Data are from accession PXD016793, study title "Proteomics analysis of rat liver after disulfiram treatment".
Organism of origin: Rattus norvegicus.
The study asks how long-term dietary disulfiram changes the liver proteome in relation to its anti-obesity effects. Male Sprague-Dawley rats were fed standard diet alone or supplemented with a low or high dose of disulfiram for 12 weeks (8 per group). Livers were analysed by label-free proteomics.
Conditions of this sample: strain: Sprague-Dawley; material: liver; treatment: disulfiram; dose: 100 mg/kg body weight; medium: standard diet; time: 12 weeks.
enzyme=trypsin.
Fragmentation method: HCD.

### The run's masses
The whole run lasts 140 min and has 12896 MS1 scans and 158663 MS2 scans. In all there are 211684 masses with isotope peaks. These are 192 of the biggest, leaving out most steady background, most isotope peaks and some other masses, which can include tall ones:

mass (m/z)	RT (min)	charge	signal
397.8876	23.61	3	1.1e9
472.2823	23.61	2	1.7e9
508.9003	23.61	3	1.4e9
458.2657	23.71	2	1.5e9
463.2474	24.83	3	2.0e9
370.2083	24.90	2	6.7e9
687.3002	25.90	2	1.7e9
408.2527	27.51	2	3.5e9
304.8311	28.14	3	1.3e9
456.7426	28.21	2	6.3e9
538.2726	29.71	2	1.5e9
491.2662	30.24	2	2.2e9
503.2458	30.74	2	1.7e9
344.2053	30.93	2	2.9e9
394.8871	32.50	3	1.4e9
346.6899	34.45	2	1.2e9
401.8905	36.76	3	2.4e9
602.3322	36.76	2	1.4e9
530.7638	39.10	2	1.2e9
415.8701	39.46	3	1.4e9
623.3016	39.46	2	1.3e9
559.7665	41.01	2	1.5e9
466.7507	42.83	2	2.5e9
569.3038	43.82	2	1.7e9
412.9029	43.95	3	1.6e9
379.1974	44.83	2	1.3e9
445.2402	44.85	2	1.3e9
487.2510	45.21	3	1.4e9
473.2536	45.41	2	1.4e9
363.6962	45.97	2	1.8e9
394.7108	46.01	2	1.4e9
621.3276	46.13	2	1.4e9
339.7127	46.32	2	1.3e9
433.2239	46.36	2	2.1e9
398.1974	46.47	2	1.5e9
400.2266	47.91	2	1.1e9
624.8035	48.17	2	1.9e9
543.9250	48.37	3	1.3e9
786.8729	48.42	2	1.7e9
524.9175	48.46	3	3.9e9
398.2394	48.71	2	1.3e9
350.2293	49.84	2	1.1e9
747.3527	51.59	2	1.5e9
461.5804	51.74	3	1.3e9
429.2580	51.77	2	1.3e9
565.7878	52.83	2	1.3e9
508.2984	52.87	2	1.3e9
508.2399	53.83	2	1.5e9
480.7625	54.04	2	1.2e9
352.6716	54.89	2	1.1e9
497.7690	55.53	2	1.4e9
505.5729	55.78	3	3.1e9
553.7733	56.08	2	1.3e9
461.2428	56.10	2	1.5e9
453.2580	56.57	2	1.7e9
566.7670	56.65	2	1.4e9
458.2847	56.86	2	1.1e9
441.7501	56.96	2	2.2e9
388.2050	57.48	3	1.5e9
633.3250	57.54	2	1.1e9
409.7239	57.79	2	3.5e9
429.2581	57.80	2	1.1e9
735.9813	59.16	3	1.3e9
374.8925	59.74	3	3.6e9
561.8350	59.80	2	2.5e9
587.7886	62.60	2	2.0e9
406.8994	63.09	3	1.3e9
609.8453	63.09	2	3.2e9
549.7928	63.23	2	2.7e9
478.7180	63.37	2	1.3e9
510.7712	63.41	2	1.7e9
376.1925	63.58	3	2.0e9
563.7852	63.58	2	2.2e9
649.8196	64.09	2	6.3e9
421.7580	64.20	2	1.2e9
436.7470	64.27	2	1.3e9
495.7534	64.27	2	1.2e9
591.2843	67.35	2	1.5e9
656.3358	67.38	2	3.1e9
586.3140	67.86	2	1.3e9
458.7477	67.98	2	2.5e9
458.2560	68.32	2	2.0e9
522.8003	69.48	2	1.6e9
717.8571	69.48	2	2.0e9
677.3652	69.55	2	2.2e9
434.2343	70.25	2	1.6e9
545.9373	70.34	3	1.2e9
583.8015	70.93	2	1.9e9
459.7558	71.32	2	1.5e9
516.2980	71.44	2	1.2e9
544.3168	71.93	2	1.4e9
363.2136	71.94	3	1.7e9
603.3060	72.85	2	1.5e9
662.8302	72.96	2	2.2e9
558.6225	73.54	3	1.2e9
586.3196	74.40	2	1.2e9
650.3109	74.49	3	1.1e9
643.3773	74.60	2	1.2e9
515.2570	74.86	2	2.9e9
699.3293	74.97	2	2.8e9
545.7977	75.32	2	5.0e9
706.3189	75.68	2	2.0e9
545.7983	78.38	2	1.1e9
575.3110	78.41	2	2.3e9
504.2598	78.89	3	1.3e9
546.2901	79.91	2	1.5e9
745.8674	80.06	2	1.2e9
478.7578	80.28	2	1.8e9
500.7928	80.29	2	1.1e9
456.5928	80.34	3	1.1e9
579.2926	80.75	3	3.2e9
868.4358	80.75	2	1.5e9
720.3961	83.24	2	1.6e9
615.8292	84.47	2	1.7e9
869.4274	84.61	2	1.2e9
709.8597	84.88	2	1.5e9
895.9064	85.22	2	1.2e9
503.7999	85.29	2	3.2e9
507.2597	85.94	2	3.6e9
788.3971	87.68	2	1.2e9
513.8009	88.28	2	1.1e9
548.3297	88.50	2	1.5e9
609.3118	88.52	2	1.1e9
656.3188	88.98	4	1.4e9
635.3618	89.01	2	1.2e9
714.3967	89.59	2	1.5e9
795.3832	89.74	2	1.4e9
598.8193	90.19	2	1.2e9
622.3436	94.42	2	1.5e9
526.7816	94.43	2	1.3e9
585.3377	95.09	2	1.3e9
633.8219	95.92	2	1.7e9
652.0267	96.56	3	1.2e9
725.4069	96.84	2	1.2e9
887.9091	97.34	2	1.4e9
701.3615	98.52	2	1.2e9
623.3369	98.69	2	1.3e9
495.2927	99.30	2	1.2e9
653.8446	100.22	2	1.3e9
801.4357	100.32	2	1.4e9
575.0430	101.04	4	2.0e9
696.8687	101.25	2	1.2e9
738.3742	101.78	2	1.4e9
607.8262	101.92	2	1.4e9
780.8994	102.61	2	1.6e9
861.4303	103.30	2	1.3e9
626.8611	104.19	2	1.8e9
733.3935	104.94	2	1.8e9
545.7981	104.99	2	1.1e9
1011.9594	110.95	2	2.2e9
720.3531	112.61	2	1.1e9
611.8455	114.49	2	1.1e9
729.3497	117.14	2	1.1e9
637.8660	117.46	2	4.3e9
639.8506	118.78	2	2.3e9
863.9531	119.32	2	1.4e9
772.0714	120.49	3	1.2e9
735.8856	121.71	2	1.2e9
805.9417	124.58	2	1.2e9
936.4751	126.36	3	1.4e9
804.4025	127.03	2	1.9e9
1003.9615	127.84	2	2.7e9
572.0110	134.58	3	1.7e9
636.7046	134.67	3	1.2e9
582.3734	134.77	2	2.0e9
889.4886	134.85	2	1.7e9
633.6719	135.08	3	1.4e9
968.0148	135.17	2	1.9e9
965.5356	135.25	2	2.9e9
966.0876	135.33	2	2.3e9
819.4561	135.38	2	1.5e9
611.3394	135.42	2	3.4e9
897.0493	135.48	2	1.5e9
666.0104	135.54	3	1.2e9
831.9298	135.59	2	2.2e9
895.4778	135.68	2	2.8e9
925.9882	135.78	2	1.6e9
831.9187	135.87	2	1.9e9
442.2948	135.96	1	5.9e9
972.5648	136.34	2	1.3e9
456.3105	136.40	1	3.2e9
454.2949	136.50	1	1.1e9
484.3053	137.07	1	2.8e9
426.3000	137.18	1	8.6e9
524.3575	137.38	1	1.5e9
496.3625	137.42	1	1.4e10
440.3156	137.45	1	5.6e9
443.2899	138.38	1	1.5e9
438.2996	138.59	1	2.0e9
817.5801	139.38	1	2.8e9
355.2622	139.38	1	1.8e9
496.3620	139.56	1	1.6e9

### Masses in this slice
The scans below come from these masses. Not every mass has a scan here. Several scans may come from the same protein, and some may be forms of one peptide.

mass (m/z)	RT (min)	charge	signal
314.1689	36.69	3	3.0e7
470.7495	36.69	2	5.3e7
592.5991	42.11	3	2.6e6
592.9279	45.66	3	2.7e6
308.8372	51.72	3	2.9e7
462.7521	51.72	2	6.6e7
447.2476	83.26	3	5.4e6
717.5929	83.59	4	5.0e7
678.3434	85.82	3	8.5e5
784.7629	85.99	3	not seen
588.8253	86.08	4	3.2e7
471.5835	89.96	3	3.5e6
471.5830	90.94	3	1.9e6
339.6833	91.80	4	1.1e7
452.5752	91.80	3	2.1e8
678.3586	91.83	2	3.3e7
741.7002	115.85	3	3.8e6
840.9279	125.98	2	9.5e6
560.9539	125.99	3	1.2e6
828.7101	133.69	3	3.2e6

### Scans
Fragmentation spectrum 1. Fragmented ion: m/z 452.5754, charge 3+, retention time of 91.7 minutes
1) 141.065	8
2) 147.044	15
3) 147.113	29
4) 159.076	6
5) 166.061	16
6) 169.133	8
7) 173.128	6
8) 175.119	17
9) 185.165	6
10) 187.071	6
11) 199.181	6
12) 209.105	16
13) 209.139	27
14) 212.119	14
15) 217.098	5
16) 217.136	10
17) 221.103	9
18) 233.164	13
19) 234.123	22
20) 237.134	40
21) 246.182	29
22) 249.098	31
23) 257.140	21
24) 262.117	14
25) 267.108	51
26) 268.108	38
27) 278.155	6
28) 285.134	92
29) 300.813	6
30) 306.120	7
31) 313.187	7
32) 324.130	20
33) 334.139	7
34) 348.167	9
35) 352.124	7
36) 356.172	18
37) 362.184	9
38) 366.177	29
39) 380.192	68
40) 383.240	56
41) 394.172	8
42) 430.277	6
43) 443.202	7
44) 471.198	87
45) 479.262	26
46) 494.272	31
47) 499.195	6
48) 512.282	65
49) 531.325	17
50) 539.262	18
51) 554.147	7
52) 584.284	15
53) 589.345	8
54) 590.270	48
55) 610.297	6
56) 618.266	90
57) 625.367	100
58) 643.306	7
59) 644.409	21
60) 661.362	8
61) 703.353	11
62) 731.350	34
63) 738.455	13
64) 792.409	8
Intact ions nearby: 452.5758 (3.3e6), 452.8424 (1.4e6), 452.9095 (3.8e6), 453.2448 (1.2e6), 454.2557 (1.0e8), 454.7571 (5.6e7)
Explained peaks:
ion	m/z
y1	147.11
y2	246.18
y3	383.24
y4	512.28
y5	625.37
y5++	313.19
y6	738.46
b2	285.13
b3	356.17
b4	471.20
b5	618.27
b6	731.35
b6++	366.18
y4-H2O	494.27
a2	257.14
a4	443.20
a5	590.27
a6	703.35
int(AD-CO)	159.08
int(AD)	187.07
int(HA)	209.11
int(HV-CO)	209.14
int(HV)	237.13
int(EH-H2O)	249.10
int(EH)	267.11
int(HAD)	324.13
int(ADF)	334.14
int(LEH-H2O)	362.18
int(LEH)	380.19
int(LEHV)	479.26
Possible sequences: {"FHADFLLEHVK": 0.99}
Protein: Biphenyl hydrolase like (Bphl, F7FBS0)

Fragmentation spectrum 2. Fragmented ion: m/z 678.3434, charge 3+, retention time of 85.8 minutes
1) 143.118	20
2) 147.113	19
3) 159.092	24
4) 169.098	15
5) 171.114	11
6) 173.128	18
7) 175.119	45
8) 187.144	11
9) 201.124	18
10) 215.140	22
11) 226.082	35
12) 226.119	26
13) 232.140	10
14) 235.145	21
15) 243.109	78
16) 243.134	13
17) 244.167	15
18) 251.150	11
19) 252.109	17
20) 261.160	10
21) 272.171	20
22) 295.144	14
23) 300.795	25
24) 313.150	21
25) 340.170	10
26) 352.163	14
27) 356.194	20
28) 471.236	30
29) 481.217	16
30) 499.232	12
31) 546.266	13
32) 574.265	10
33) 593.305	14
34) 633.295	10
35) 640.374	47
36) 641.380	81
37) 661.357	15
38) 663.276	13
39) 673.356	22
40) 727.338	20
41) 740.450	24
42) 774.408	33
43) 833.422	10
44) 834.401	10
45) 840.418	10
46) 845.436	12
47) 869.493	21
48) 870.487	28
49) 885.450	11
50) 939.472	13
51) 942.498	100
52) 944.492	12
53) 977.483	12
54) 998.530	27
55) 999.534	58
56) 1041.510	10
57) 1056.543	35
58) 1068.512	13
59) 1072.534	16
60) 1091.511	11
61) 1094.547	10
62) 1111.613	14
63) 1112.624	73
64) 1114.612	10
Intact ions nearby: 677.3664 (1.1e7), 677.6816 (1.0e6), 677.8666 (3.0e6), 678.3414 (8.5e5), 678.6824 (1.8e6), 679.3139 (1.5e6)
Explained peaks:
ion	m/z
y1	175.12
y2	232.14
y6	673.36
y7	774.41
y8	845.44
y9	942.50
y10	1056.54
b3	313.15
b4	499.23
b6	727.34
b7	840.42
b8	977.48
b9	1091.51
b9++	546.27
b3-H2O	295.14
b4-H2O	481.22
a4	471.24
imm. W	159.09
Possible sequences: {"SD(-18.01)KWIDIHNPATNEVVGR": 0.60, "S(-18.01)DKWIDIHNPATNEVVGR": 0.25}
These differ only in where the modification sits.
Protein: Methylmalonate-semialdehyde/malonate-semialdehyde dehydrogenase [acylating], mitochondrial (Aldh6a1, Q02253)

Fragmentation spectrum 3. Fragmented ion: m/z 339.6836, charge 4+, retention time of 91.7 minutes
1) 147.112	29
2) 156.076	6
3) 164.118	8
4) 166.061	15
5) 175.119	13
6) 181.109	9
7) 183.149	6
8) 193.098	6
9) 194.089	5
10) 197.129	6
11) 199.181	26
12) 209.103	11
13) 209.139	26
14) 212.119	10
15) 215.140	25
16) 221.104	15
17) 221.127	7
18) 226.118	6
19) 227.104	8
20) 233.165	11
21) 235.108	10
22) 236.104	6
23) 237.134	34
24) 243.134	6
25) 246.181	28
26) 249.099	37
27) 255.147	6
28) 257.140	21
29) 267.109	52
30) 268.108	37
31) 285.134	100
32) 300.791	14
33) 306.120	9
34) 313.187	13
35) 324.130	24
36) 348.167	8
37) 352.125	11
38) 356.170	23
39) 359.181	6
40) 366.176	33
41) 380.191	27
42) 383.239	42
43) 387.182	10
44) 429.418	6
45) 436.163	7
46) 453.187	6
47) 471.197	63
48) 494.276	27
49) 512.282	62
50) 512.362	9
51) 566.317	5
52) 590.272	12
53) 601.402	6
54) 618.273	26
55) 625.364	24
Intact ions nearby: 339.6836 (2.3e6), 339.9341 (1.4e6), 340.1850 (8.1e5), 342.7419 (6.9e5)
The same neutral mass as scan 1, in a different charge state and at about the same time. Shared peaks include that scan's b5, b6++, y1, y2, y3, y4, y5 and y5++.
Explained peaks:
ion	m/z
y1	147.11
y2	246.18
y3	383.24
y4	512.28
y5	625.36
y5++	313.19
b2	285.13
b3	356.17
b4	471.20
b4++	236.10
b5	618.27
b6++	366.18
y4-H2O	494.28
b4-H2O	453.19
a2	257.14
a5	590.27
int(HA-CO)	181.11
int(HA)	209.10
int(HV-CO)	209.14
int(LE-CO)	215.14
int(HV)	237.13
int(LE)	243.13
int(EH-H2O)	249.10
int(EH)	267.11
int(HAD)	324.13
int(LEH)	380.19
Possible sequences: {"FHADFLLEHVK": 0.99}
Protein: Biphenyl hydrolase like (Bphl, F7FBS0)

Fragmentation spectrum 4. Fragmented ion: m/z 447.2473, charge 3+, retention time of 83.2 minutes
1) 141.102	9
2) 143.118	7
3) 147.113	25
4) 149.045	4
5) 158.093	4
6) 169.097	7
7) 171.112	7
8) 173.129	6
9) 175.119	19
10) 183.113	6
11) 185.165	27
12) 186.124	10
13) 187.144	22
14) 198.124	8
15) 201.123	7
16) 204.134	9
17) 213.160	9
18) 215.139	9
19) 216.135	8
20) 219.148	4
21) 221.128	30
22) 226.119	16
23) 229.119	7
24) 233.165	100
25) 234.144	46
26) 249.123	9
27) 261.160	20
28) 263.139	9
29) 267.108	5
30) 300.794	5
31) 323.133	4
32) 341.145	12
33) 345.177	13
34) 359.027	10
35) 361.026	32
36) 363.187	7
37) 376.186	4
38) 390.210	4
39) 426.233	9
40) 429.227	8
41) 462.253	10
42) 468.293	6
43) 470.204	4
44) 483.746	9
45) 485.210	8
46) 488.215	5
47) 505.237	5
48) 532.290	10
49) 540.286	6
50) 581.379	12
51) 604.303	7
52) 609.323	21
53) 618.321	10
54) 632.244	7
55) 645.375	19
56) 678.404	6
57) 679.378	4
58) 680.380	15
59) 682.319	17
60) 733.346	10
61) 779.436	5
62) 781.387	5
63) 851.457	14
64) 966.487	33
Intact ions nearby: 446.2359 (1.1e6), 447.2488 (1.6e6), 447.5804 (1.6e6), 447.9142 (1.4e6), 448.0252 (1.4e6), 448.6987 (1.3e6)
Explained peaks:
ion	m/z
y1	147.11
y2	234.14
y3	363.19
y4	462.25
y5	609.32
y7	851.46
y7++	426.23
y8	966.49
y8++	483.75
y9++	540.29
b2	261.16
y2-H2O	216.14
y3-H2O	345.18
a2	233.17
int(FID)	376.19
int(GK(+57.02)F)	390.21
int(DGK(+57.02)F)	505.24
Possible sequences: {"LFIDGK(+57.02)FVESK": 0.75}
Protein: Methylmalonate-semialdehyde/malonate-semialdehyde dehydrogenase [acylating], mitochondrial (Aldh6a1, Q02253), if the peptide is right

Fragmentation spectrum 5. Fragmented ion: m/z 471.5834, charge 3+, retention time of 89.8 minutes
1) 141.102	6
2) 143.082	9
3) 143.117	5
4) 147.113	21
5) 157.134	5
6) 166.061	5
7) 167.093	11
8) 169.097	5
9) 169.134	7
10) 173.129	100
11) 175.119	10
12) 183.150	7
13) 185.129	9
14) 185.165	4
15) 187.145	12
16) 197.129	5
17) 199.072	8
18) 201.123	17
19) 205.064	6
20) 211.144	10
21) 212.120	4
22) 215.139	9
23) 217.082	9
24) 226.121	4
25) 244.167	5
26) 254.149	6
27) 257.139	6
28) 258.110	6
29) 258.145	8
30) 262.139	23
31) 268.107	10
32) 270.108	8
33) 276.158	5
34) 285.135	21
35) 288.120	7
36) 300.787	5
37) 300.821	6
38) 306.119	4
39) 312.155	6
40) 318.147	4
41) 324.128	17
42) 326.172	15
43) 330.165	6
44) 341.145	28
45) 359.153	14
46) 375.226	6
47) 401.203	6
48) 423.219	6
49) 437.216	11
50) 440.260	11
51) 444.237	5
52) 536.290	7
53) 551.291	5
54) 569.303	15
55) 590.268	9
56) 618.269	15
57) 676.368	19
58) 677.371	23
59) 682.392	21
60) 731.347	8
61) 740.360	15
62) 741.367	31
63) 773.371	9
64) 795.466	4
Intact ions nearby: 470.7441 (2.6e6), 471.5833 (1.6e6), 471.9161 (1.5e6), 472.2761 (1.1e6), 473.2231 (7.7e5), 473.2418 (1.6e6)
Compared with scan 3, this peptide measures about 57.02 Da heavier. Shared peaks include that scan's b2, b5 and y1. Shifted by that mass: that scan's y3 to 440.26, y4 to 569.30, y5 to 682.39.
Explained peaks:
ion	m/z
y1	147.11
y3	440.26
y4	569.30
y5	682.39
y6	795.47
b2	285.14
b5	618.27
b6	731.35
y3-NH3++	212.12
y4-H2O	551.29
a2	257.14
a5	590.27
Possible sequences: {"FHADFLLEH(+57.02)VK": 0.70}
Protein: Biphenyl hydrolase like (Bphl, F7FBS0), if the peptide is right

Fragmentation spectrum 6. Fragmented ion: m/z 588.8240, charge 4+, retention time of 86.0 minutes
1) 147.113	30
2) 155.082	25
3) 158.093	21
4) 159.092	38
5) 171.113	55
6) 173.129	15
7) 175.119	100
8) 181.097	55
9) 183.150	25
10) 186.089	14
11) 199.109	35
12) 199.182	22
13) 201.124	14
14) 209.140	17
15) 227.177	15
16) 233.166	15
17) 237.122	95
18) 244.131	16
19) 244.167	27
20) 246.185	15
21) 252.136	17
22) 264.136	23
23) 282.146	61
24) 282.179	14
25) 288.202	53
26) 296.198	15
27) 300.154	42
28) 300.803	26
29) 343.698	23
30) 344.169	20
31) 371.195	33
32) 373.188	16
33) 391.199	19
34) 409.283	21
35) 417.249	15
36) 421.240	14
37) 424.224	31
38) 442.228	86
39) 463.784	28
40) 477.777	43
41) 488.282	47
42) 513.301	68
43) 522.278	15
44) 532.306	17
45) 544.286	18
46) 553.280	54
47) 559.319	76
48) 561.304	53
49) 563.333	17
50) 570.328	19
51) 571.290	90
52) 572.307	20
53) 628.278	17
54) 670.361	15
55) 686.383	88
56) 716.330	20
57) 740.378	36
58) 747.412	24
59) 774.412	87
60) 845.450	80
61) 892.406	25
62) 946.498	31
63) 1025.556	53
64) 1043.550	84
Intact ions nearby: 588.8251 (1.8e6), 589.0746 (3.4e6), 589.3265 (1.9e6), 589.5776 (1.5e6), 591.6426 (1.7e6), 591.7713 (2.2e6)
Explained peaks:
ion	m/z
y1	175.12
y2	288.20
y3	417.25
y4	488.28
y5	559.32
y7	774.41
y8	845.45
y9	946.50
y10	1043.55
y10++	522.28
b8++	421.24
b9++	477.78
b10++	513.30
y1-NH3	158.09
y6-NH3	670.36
y10-H2O	1025.56
y15-H2O++	747.41
a2	209.14
int(PIA)	282.18
Possible sequences: {"HVIHTVGPIAVGQPTASQAAELR": 0.99}
Protein: ADP-ribose glycohydrolase MACROD1 (Macrod1, Q8K4G6)

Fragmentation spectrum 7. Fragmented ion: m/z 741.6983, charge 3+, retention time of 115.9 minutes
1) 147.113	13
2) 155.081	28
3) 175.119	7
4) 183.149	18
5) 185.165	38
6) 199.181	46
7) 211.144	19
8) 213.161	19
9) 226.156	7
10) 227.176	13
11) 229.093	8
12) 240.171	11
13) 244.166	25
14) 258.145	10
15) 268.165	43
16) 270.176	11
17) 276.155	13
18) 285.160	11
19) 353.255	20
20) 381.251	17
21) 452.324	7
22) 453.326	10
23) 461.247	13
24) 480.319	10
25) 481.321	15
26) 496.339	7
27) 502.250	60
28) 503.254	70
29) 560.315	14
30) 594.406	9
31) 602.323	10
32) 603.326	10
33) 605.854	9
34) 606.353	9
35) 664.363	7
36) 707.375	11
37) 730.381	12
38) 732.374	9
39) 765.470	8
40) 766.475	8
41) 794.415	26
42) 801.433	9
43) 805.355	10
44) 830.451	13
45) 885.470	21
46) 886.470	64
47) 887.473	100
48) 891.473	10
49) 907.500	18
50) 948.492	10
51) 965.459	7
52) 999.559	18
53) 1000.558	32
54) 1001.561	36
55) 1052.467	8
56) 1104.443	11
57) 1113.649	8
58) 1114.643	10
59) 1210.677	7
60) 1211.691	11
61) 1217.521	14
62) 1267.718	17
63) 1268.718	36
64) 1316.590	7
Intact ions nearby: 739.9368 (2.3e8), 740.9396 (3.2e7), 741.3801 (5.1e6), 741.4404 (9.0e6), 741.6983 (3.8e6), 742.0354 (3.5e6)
Explained peaks:
ion	m/z
y1	175.12
y4	461.25
y5	560.32
y7	794.42
y8	907.50
b10	1104.44
b11	1217.52
b12	1316.59
b18-H2O++	965.46
Possible sequences: {"SDPSRETDDTLVLSFVGQTR": 0.90}
Protein: a variant or close relative of DNA damage-binding protein 1 (Ddb1, Q9ESW0)

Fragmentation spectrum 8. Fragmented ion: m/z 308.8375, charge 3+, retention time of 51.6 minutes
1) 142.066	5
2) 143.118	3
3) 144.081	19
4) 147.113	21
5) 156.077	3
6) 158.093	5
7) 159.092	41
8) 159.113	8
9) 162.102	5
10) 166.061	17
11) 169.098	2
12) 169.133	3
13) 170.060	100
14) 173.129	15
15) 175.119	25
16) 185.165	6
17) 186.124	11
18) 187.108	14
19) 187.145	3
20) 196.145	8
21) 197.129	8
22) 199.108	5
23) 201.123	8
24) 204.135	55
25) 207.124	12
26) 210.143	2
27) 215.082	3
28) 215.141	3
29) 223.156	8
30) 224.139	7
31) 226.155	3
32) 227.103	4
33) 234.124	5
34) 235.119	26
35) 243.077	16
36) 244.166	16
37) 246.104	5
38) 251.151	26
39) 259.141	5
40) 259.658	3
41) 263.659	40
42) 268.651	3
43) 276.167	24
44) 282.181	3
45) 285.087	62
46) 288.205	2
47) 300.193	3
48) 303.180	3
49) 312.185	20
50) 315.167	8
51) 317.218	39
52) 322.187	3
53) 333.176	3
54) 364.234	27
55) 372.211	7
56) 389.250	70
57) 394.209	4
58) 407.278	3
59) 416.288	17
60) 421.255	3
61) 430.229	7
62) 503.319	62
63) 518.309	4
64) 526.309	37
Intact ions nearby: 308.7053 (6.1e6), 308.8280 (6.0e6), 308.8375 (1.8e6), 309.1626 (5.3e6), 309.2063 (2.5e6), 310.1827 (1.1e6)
Explained peaks:
ion	m/z
y1	147.11
y2	204.14
y3	333.18
y4	430.23
b2	251.15
b3	364.23
y2-H2O	186.12
y2-NH3	187.11
y3-H2O	315.17
a2	223.16
Possible sequences: {"LHLMPEGK": 0.99}
Protein: Biphenyl hydrolase like (Bphl, F7FBS0)

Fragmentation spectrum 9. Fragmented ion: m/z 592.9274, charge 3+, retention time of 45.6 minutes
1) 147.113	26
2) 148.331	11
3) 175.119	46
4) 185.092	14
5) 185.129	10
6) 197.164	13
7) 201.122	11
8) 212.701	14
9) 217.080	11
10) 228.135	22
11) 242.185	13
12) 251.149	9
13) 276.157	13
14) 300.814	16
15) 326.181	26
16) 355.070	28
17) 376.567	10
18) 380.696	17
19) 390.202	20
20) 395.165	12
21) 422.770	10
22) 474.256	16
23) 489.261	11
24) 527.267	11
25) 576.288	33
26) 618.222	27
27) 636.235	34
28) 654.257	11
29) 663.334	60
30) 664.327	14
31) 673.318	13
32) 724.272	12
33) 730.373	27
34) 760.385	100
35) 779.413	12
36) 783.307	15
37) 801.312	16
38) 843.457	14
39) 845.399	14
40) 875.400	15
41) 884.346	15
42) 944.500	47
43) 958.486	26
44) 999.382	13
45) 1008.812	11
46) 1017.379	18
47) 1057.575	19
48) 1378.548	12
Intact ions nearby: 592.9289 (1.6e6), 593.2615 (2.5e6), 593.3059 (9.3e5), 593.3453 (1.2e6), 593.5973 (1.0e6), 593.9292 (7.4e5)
Explained peaks:
ion	m/z
y1	147.11
y2	276.16
y3	390.20
y4	489.26
y5	576.29
y6	663.33
y7	760.39
y7++	380.70
y8	875.40
b3	395.17
b6	654.26
b7	801.31
b9	1017.38
b6-H2O	636.24
b7-H2O	783.31
b8-H2O	884.35
b9-H2O	999.38
int(PS)	185.09
int(TD)	217.08
Possible sequences: {"EQHN(+0.98)GSFTDPSSVNEK": 0.90}
Protein: Vacuole membrane protein 1 (Vmp1, Q91ZQ0)

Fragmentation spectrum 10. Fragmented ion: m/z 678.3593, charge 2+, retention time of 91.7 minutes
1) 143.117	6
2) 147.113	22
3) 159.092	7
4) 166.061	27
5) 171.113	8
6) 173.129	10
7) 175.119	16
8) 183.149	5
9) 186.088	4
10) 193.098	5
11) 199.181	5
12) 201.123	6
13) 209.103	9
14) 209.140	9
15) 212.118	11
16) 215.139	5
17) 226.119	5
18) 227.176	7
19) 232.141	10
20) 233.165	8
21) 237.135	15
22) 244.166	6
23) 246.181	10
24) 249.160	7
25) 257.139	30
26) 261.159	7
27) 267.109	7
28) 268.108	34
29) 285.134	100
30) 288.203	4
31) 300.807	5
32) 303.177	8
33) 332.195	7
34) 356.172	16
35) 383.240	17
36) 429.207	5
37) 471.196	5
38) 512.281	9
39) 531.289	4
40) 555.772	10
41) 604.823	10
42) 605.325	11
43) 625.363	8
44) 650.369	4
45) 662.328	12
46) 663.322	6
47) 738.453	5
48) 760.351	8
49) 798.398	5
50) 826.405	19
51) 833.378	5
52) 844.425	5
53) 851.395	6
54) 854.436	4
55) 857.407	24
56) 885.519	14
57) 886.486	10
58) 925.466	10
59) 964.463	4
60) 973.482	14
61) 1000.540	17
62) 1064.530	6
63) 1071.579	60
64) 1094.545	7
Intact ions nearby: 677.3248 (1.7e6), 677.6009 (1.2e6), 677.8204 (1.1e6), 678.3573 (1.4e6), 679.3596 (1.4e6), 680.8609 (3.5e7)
The same neutral mass as scan 1, at another charge and at about the same time. Shared peaks include scan 1's b3, b4, y1, y2, y3, y4, y5 and y6.
Explained peaks:
ion	m/z
y1	147.11
y2	246.18
y3	383.24
y4	512.28
y5	625.36
y6	738.45
y7	885.52
y8	1000.54
y9	1071.58
y10++	604.82
b2	285.13
b3	356.17
b4	471.20
b7	844.43
b8	973.48
b9++	555.77
a2	257.14
int(LL-CO)	199.18
int(HA)	209.10
int(HV-CO)	209.14
int(LL)	227.18
int(FL-CO)	233.17
int(HV)	237.14
int(FL)	261.16
int(EH)	267.11
y10++ 13C	605.33
Possible sequences: {"FHADFLLEHVK": 0.99}
Protein: Biphenyl hydrolase like (Bphl, F7FBS0)

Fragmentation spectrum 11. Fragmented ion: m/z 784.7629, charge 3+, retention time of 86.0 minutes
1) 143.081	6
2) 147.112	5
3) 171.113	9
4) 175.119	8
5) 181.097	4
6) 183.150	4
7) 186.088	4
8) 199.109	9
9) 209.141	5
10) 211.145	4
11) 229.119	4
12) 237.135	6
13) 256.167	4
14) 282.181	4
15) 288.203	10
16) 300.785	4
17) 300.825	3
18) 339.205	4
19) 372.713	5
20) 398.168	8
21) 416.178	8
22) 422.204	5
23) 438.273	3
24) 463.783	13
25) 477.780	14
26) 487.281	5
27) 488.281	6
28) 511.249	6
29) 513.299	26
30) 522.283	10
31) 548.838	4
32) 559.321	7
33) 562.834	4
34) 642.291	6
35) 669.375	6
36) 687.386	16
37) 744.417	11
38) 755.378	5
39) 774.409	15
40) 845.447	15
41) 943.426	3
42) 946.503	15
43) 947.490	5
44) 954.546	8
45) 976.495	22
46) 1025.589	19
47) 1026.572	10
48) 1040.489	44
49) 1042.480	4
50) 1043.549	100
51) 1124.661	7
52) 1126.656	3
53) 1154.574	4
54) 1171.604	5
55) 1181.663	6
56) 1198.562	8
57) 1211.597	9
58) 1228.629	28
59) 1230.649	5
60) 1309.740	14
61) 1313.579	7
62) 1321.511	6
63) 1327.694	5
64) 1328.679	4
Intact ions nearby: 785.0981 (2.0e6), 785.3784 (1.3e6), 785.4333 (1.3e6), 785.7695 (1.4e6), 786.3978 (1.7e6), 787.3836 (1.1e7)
The same neutral mass as scan 6, at another charge and at about the same time. Recurring here: scan 6's y2, y4, y5, y7, y8, y9, y10 and y10++.
Explained peaks:
ion	m/z
y1	175.12
y2	288.20
y4	488.28
y5	559.32
y7	774.41
y8	845.45
y9	946.50
y10	1043.55
y10++	522.28
y11	1171.60
y12	1228.63
y13	1327.69
b2	237.14
b4	487.28
b6	687.39
b7	744.42
b7++	372.71
b9	954.55
b9++	477.78
b10	1025.59
b10++	513.30
b11	1124.66
b11++	562.83
b13	1309.74
y11-NH3	1154.57
y12-NH3	1211.60
b6-H2O	669.38
a2	209.14
int(AV)	171.11
int(PT-H2O)	181.10
int(PI-CO)	183.15
int(GQ)	186.09
int(PT)	199.11
int(PI)	211.15
int(PIA)	282.18
int(GPIA)	339.21
int(PIAVG)	438.27
Possible sequences: {"HVIHTVGPIAVGQPTASQAAELR": 0.99}
Protein: ADP-ribose glycohydrolase MACROD1 (Macrod1, Q8K4G6)
Probably mixed in: AALDGTPGMIGYGM(+15.99)AK, 2+, precursor 784.88. Ions: b2 143.08, y1 147.11, b3 256.17, y4 422.20, y6 642.29, y7 755.38, y10 1040.49, y12 1198.56, y13 1313.58

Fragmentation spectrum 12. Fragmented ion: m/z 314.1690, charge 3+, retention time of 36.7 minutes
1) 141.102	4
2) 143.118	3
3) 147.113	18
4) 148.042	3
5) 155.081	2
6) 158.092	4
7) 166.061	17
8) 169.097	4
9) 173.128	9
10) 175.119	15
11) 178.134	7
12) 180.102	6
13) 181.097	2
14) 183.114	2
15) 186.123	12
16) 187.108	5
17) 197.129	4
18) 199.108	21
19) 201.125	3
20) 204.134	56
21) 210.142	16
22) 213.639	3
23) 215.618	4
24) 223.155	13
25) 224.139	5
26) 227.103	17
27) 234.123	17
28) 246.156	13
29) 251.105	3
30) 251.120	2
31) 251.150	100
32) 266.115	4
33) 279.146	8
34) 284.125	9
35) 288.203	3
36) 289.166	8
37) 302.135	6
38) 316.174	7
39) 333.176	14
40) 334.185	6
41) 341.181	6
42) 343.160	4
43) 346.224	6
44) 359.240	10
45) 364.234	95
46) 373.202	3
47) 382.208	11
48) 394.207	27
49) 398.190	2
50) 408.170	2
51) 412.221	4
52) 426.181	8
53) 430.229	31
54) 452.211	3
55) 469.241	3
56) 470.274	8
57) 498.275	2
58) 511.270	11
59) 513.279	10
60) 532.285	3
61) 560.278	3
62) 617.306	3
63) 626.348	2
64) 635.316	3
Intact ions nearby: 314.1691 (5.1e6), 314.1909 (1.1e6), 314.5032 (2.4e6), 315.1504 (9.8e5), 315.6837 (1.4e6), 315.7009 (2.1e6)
Against scan 8, the neutral mass is about 15.99 Da heavier. Recurring here: scan 8's b2, b3, y1, y2, y3 and y4.
Explained peaks:
ion	m/z
y1	147.11
y2	204.13
y3	333.18
y4	430.23
y4++	215.62
b2	251.15
b3	364.23
b4	511.27
y2-H2O	186.12
y2-NH3	187.11
y4-H2O	412.22
y6-CH4SO	626.35
b3-H2O	346.22
a2	223.16
int(PE-CO)	199.11
int(PE)	227.10
int(PEG-H2O)	266.12
int(PEG)	284.13
Possible sequences: {"LHLM(+15.99)PEGK": 0.99}
Protein: Biphenyl hydrolase like (Bphl, F7FBS0)

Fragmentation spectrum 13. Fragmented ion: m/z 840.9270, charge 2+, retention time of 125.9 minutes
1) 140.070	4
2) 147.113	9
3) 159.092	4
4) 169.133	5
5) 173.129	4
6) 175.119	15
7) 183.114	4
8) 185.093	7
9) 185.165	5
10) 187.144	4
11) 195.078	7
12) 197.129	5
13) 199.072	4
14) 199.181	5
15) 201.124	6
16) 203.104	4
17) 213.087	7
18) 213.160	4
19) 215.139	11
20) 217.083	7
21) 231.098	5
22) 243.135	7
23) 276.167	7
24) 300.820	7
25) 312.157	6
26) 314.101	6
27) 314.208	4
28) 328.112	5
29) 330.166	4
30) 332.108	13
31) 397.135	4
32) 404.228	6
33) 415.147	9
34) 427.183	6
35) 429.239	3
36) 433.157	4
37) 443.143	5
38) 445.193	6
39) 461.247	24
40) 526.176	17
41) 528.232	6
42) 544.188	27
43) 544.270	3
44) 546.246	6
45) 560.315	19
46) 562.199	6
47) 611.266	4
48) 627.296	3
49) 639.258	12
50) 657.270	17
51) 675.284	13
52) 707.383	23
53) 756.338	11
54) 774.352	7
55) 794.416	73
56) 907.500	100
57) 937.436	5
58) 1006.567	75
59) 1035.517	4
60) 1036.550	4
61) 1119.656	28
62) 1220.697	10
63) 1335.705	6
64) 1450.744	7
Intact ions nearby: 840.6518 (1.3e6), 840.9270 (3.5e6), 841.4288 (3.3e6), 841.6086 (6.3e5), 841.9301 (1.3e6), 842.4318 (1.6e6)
Against scan 7, the neutral mass is about 542.23 Da lighter. Shared peaks include scan 7's y1, y4, y5, y7 and y8. Moved by the same mass: scan 7's b10 to 562.20 (b5 here), b11 to 675.28 (b6 here), b12 to 774.35 (b7 here).
Explained peaks:
ion	m/z
y1	175.12
y2	276.17
y3	404.23
y4	461.25
y5	560.32
y6	707.38
y7	794.42
y8	907.50
y9	1006.57
y10	1119.66
y11	1220.70
y13	1450.74
b2	231.10
b5	562.20
b6	675.28
b7	774.35
b2-H2O	213.09
b3-H2O	328.11
b4-H2O	443.14
b5-H2O	544.19
b6-H2O	657.27
b7-H2O	756.34
a2	203.10
int(LS-CO)	173.13
int(LS-H2O)	183.11
int(LV-CO)	185.17
int(TL-CO)	187.14
int(TL-H2O)	197.13
int(TD-H2O)	199.07
int(LS)	201.12
int(LV)	213.16
int(TL)	215.14
int(TD)	217.08
int(DTL-H2O)	312.16
int(TDD-H2O)	314.10
int(TLV)	314.21
int(DTL)	330.17
int(TDD)	332.11
int(TDDT)	433.16
int(DDTL)	445.19
Possible sequences: {"ETDDTLVLSFVGQTR": 0.99}
Protein: DNA damage-binding protein 1 (Ddb1, Q9ESW0)

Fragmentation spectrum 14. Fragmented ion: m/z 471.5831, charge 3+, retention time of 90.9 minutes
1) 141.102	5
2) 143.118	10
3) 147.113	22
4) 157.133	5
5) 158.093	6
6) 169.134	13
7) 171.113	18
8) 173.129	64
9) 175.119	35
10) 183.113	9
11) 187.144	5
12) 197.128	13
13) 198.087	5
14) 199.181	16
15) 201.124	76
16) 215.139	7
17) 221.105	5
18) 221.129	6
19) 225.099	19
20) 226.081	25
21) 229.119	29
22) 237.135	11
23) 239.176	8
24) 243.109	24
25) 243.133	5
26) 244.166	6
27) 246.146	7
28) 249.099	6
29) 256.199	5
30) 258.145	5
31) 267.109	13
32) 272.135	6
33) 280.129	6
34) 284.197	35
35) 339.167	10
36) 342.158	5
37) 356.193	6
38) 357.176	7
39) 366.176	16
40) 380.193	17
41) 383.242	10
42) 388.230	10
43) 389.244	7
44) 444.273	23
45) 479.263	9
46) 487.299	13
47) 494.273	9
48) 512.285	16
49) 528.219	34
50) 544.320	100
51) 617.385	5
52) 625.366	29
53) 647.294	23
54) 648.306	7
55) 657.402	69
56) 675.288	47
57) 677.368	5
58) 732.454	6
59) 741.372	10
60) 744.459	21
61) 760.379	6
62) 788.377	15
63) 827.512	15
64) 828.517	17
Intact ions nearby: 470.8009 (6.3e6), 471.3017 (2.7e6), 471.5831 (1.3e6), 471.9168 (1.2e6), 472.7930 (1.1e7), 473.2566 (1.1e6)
Explained peaks:
ion	m/z
y1	147.11
y3	383.24
y4	512.29
y5	625.37
b2	342.16
b4	528.22
b5	675.29
b6	788.38
y4-H2O	494.27
a5	647.29
a6	760.38
Possible sequences: {"FH(+57.02)ADFLLEHVK": 0.40, "(+57.02)-FHADFLLEHVK": 0.35}
These differ only in where the modification sits.
Protein: Biphenyl hydrolase like (Bphl, F7FBS0), if the peptide is right

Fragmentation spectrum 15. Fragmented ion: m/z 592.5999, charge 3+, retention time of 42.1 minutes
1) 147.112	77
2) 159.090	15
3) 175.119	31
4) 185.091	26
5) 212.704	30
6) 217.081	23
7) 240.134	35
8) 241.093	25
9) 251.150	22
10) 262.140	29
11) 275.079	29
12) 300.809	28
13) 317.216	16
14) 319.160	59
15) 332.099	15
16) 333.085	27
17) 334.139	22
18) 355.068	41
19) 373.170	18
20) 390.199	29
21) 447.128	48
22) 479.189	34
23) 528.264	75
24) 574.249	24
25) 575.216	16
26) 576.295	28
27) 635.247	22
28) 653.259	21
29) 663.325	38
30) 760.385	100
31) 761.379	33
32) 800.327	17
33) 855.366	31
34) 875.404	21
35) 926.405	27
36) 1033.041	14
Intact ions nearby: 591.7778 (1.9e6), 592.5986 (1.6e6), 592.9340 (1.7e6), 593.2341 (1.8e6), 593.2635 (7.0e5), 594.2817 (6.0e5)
Against scan 9, this peptide measures about 0.98 Da lighter. Recurring here: that scan's y1, y3, y5, y6, y7 and y8. Shifted by that mass: that scan's b7 to 800.33.
Explained peaks:
ion	m/z
y1	147.11
y3	390.20
y5	576.30
y6	663.33
y7	760.39
y8	875.40
b6	653.26
b7	800.33
y3-NH3	373.17
b6-H2O	635.25
Possible sequences: {"EQHNGSFTDPSSVNEK": 0.99}
Protein: Vacuole membrane protein 1 (Vmp1, Q91ZQ0)

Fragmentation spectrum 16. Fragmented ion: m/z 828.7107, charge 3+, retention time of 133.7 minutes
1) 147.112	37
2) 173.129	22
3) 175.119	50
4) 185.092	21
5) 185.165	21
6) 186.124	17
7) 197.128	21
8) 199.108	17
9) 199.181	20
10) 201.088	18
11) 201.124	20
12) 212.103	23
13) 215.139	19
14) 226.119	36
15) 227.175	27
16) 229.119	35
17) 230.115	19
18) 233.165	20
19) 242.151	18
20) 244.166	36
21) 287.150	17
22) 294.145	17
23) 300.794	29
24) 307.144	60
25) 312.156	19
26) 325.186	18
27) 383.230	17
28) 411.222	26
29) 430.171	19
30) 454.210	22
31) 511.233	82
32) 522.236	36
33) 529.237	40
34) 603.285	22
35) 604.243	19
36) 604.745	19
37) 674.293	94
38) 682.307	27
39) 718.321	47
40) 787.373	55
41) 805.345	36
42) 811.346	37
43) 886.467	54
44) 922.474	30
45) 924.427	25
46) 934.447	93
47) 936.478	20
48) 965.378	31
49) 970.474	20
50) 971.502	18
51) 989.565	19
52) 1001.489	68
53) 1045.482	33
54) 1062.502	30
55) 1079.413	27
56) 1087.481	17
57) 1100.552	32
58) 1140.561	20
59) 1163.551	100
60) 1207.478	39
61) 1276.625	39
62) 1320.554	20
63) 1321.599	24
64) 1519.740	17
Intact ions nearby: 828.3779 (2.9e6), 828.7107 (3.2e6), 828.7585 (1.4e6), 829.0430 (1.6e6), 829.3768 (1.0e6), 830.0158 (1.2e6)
Explained peaks: none
Possible sequences: no confident match

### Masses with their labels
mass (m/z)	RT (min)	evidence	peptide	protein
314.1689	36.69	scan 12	LHLM(+15.99)PEGK	Bphl
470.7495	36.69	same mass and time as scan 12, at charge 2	LHLM(+15.99)PEGK	Bphl
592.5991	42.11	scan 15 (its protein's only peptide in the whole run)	EQHNGSFTDPSSVNEK	Vmp1 (rests on one peptide)
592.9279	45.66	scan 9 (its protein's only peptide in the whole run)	EQHN(+0.98)GSFTDPSSVNEK	Vmp1 (rests on one peptide)
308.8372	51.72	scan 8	LHLMPEGK	Bphl
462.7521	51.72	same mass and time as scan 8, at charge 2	LHLMPEGK	Bphl
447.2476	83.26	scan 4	LFIDGK(+57.02)FVESK (uncertain)	Aldh6a1, if the peptide is right
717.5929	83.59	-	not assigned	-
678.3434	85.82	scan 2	SD(-18.01)KWIDIHNPATNEVVGR (site uncertain)	Aldh6a1
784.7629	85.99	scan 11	HVIHTVGPIAVGQPTASQAAELR	Macrod1
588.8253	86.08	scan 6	HVIHTVGPIAVGQPTASQAAELR	Macrod1
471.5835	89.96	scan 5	FHADFLLEH(+57.02)VK (uncertain)	Bphl, if the peptide is right
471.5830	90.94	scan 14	FH(+57.02)ADFLLEHVK (only a guess)	Bphl, if the peptide is right
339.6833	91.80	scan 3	FHADFLLEHVK	Bphl
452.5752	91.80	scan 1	FHADFLLEHVK	Bphl
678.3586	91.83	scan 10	FHADFLLEHVK	Bphl
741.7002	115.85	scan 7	SDPSRETDDTLVLSFVGQTR	a variant or close relative of Ddb1
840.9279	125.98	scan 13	ETDDTLVLSFVGQTR	Ddb1
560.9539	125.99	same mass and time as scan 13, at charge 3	ETDDTLVLSFVGQTR	Ddb1
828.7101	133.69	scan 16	not assigned	-

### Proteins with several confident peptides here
- Scans 1, 3, 8, 10 and 12: 2 peptides of Biphenyl hydrolase like (Bphl, F7FBS0). These scans cover residues 250-260 and 264-271 of its 302 residues. Scans 5 and 14 may belong here too.
- Scans 7 and 13: 2 peptides of DNA damage-binding protein 1 (Ddb1, Q9ESW0) or of its close relatives.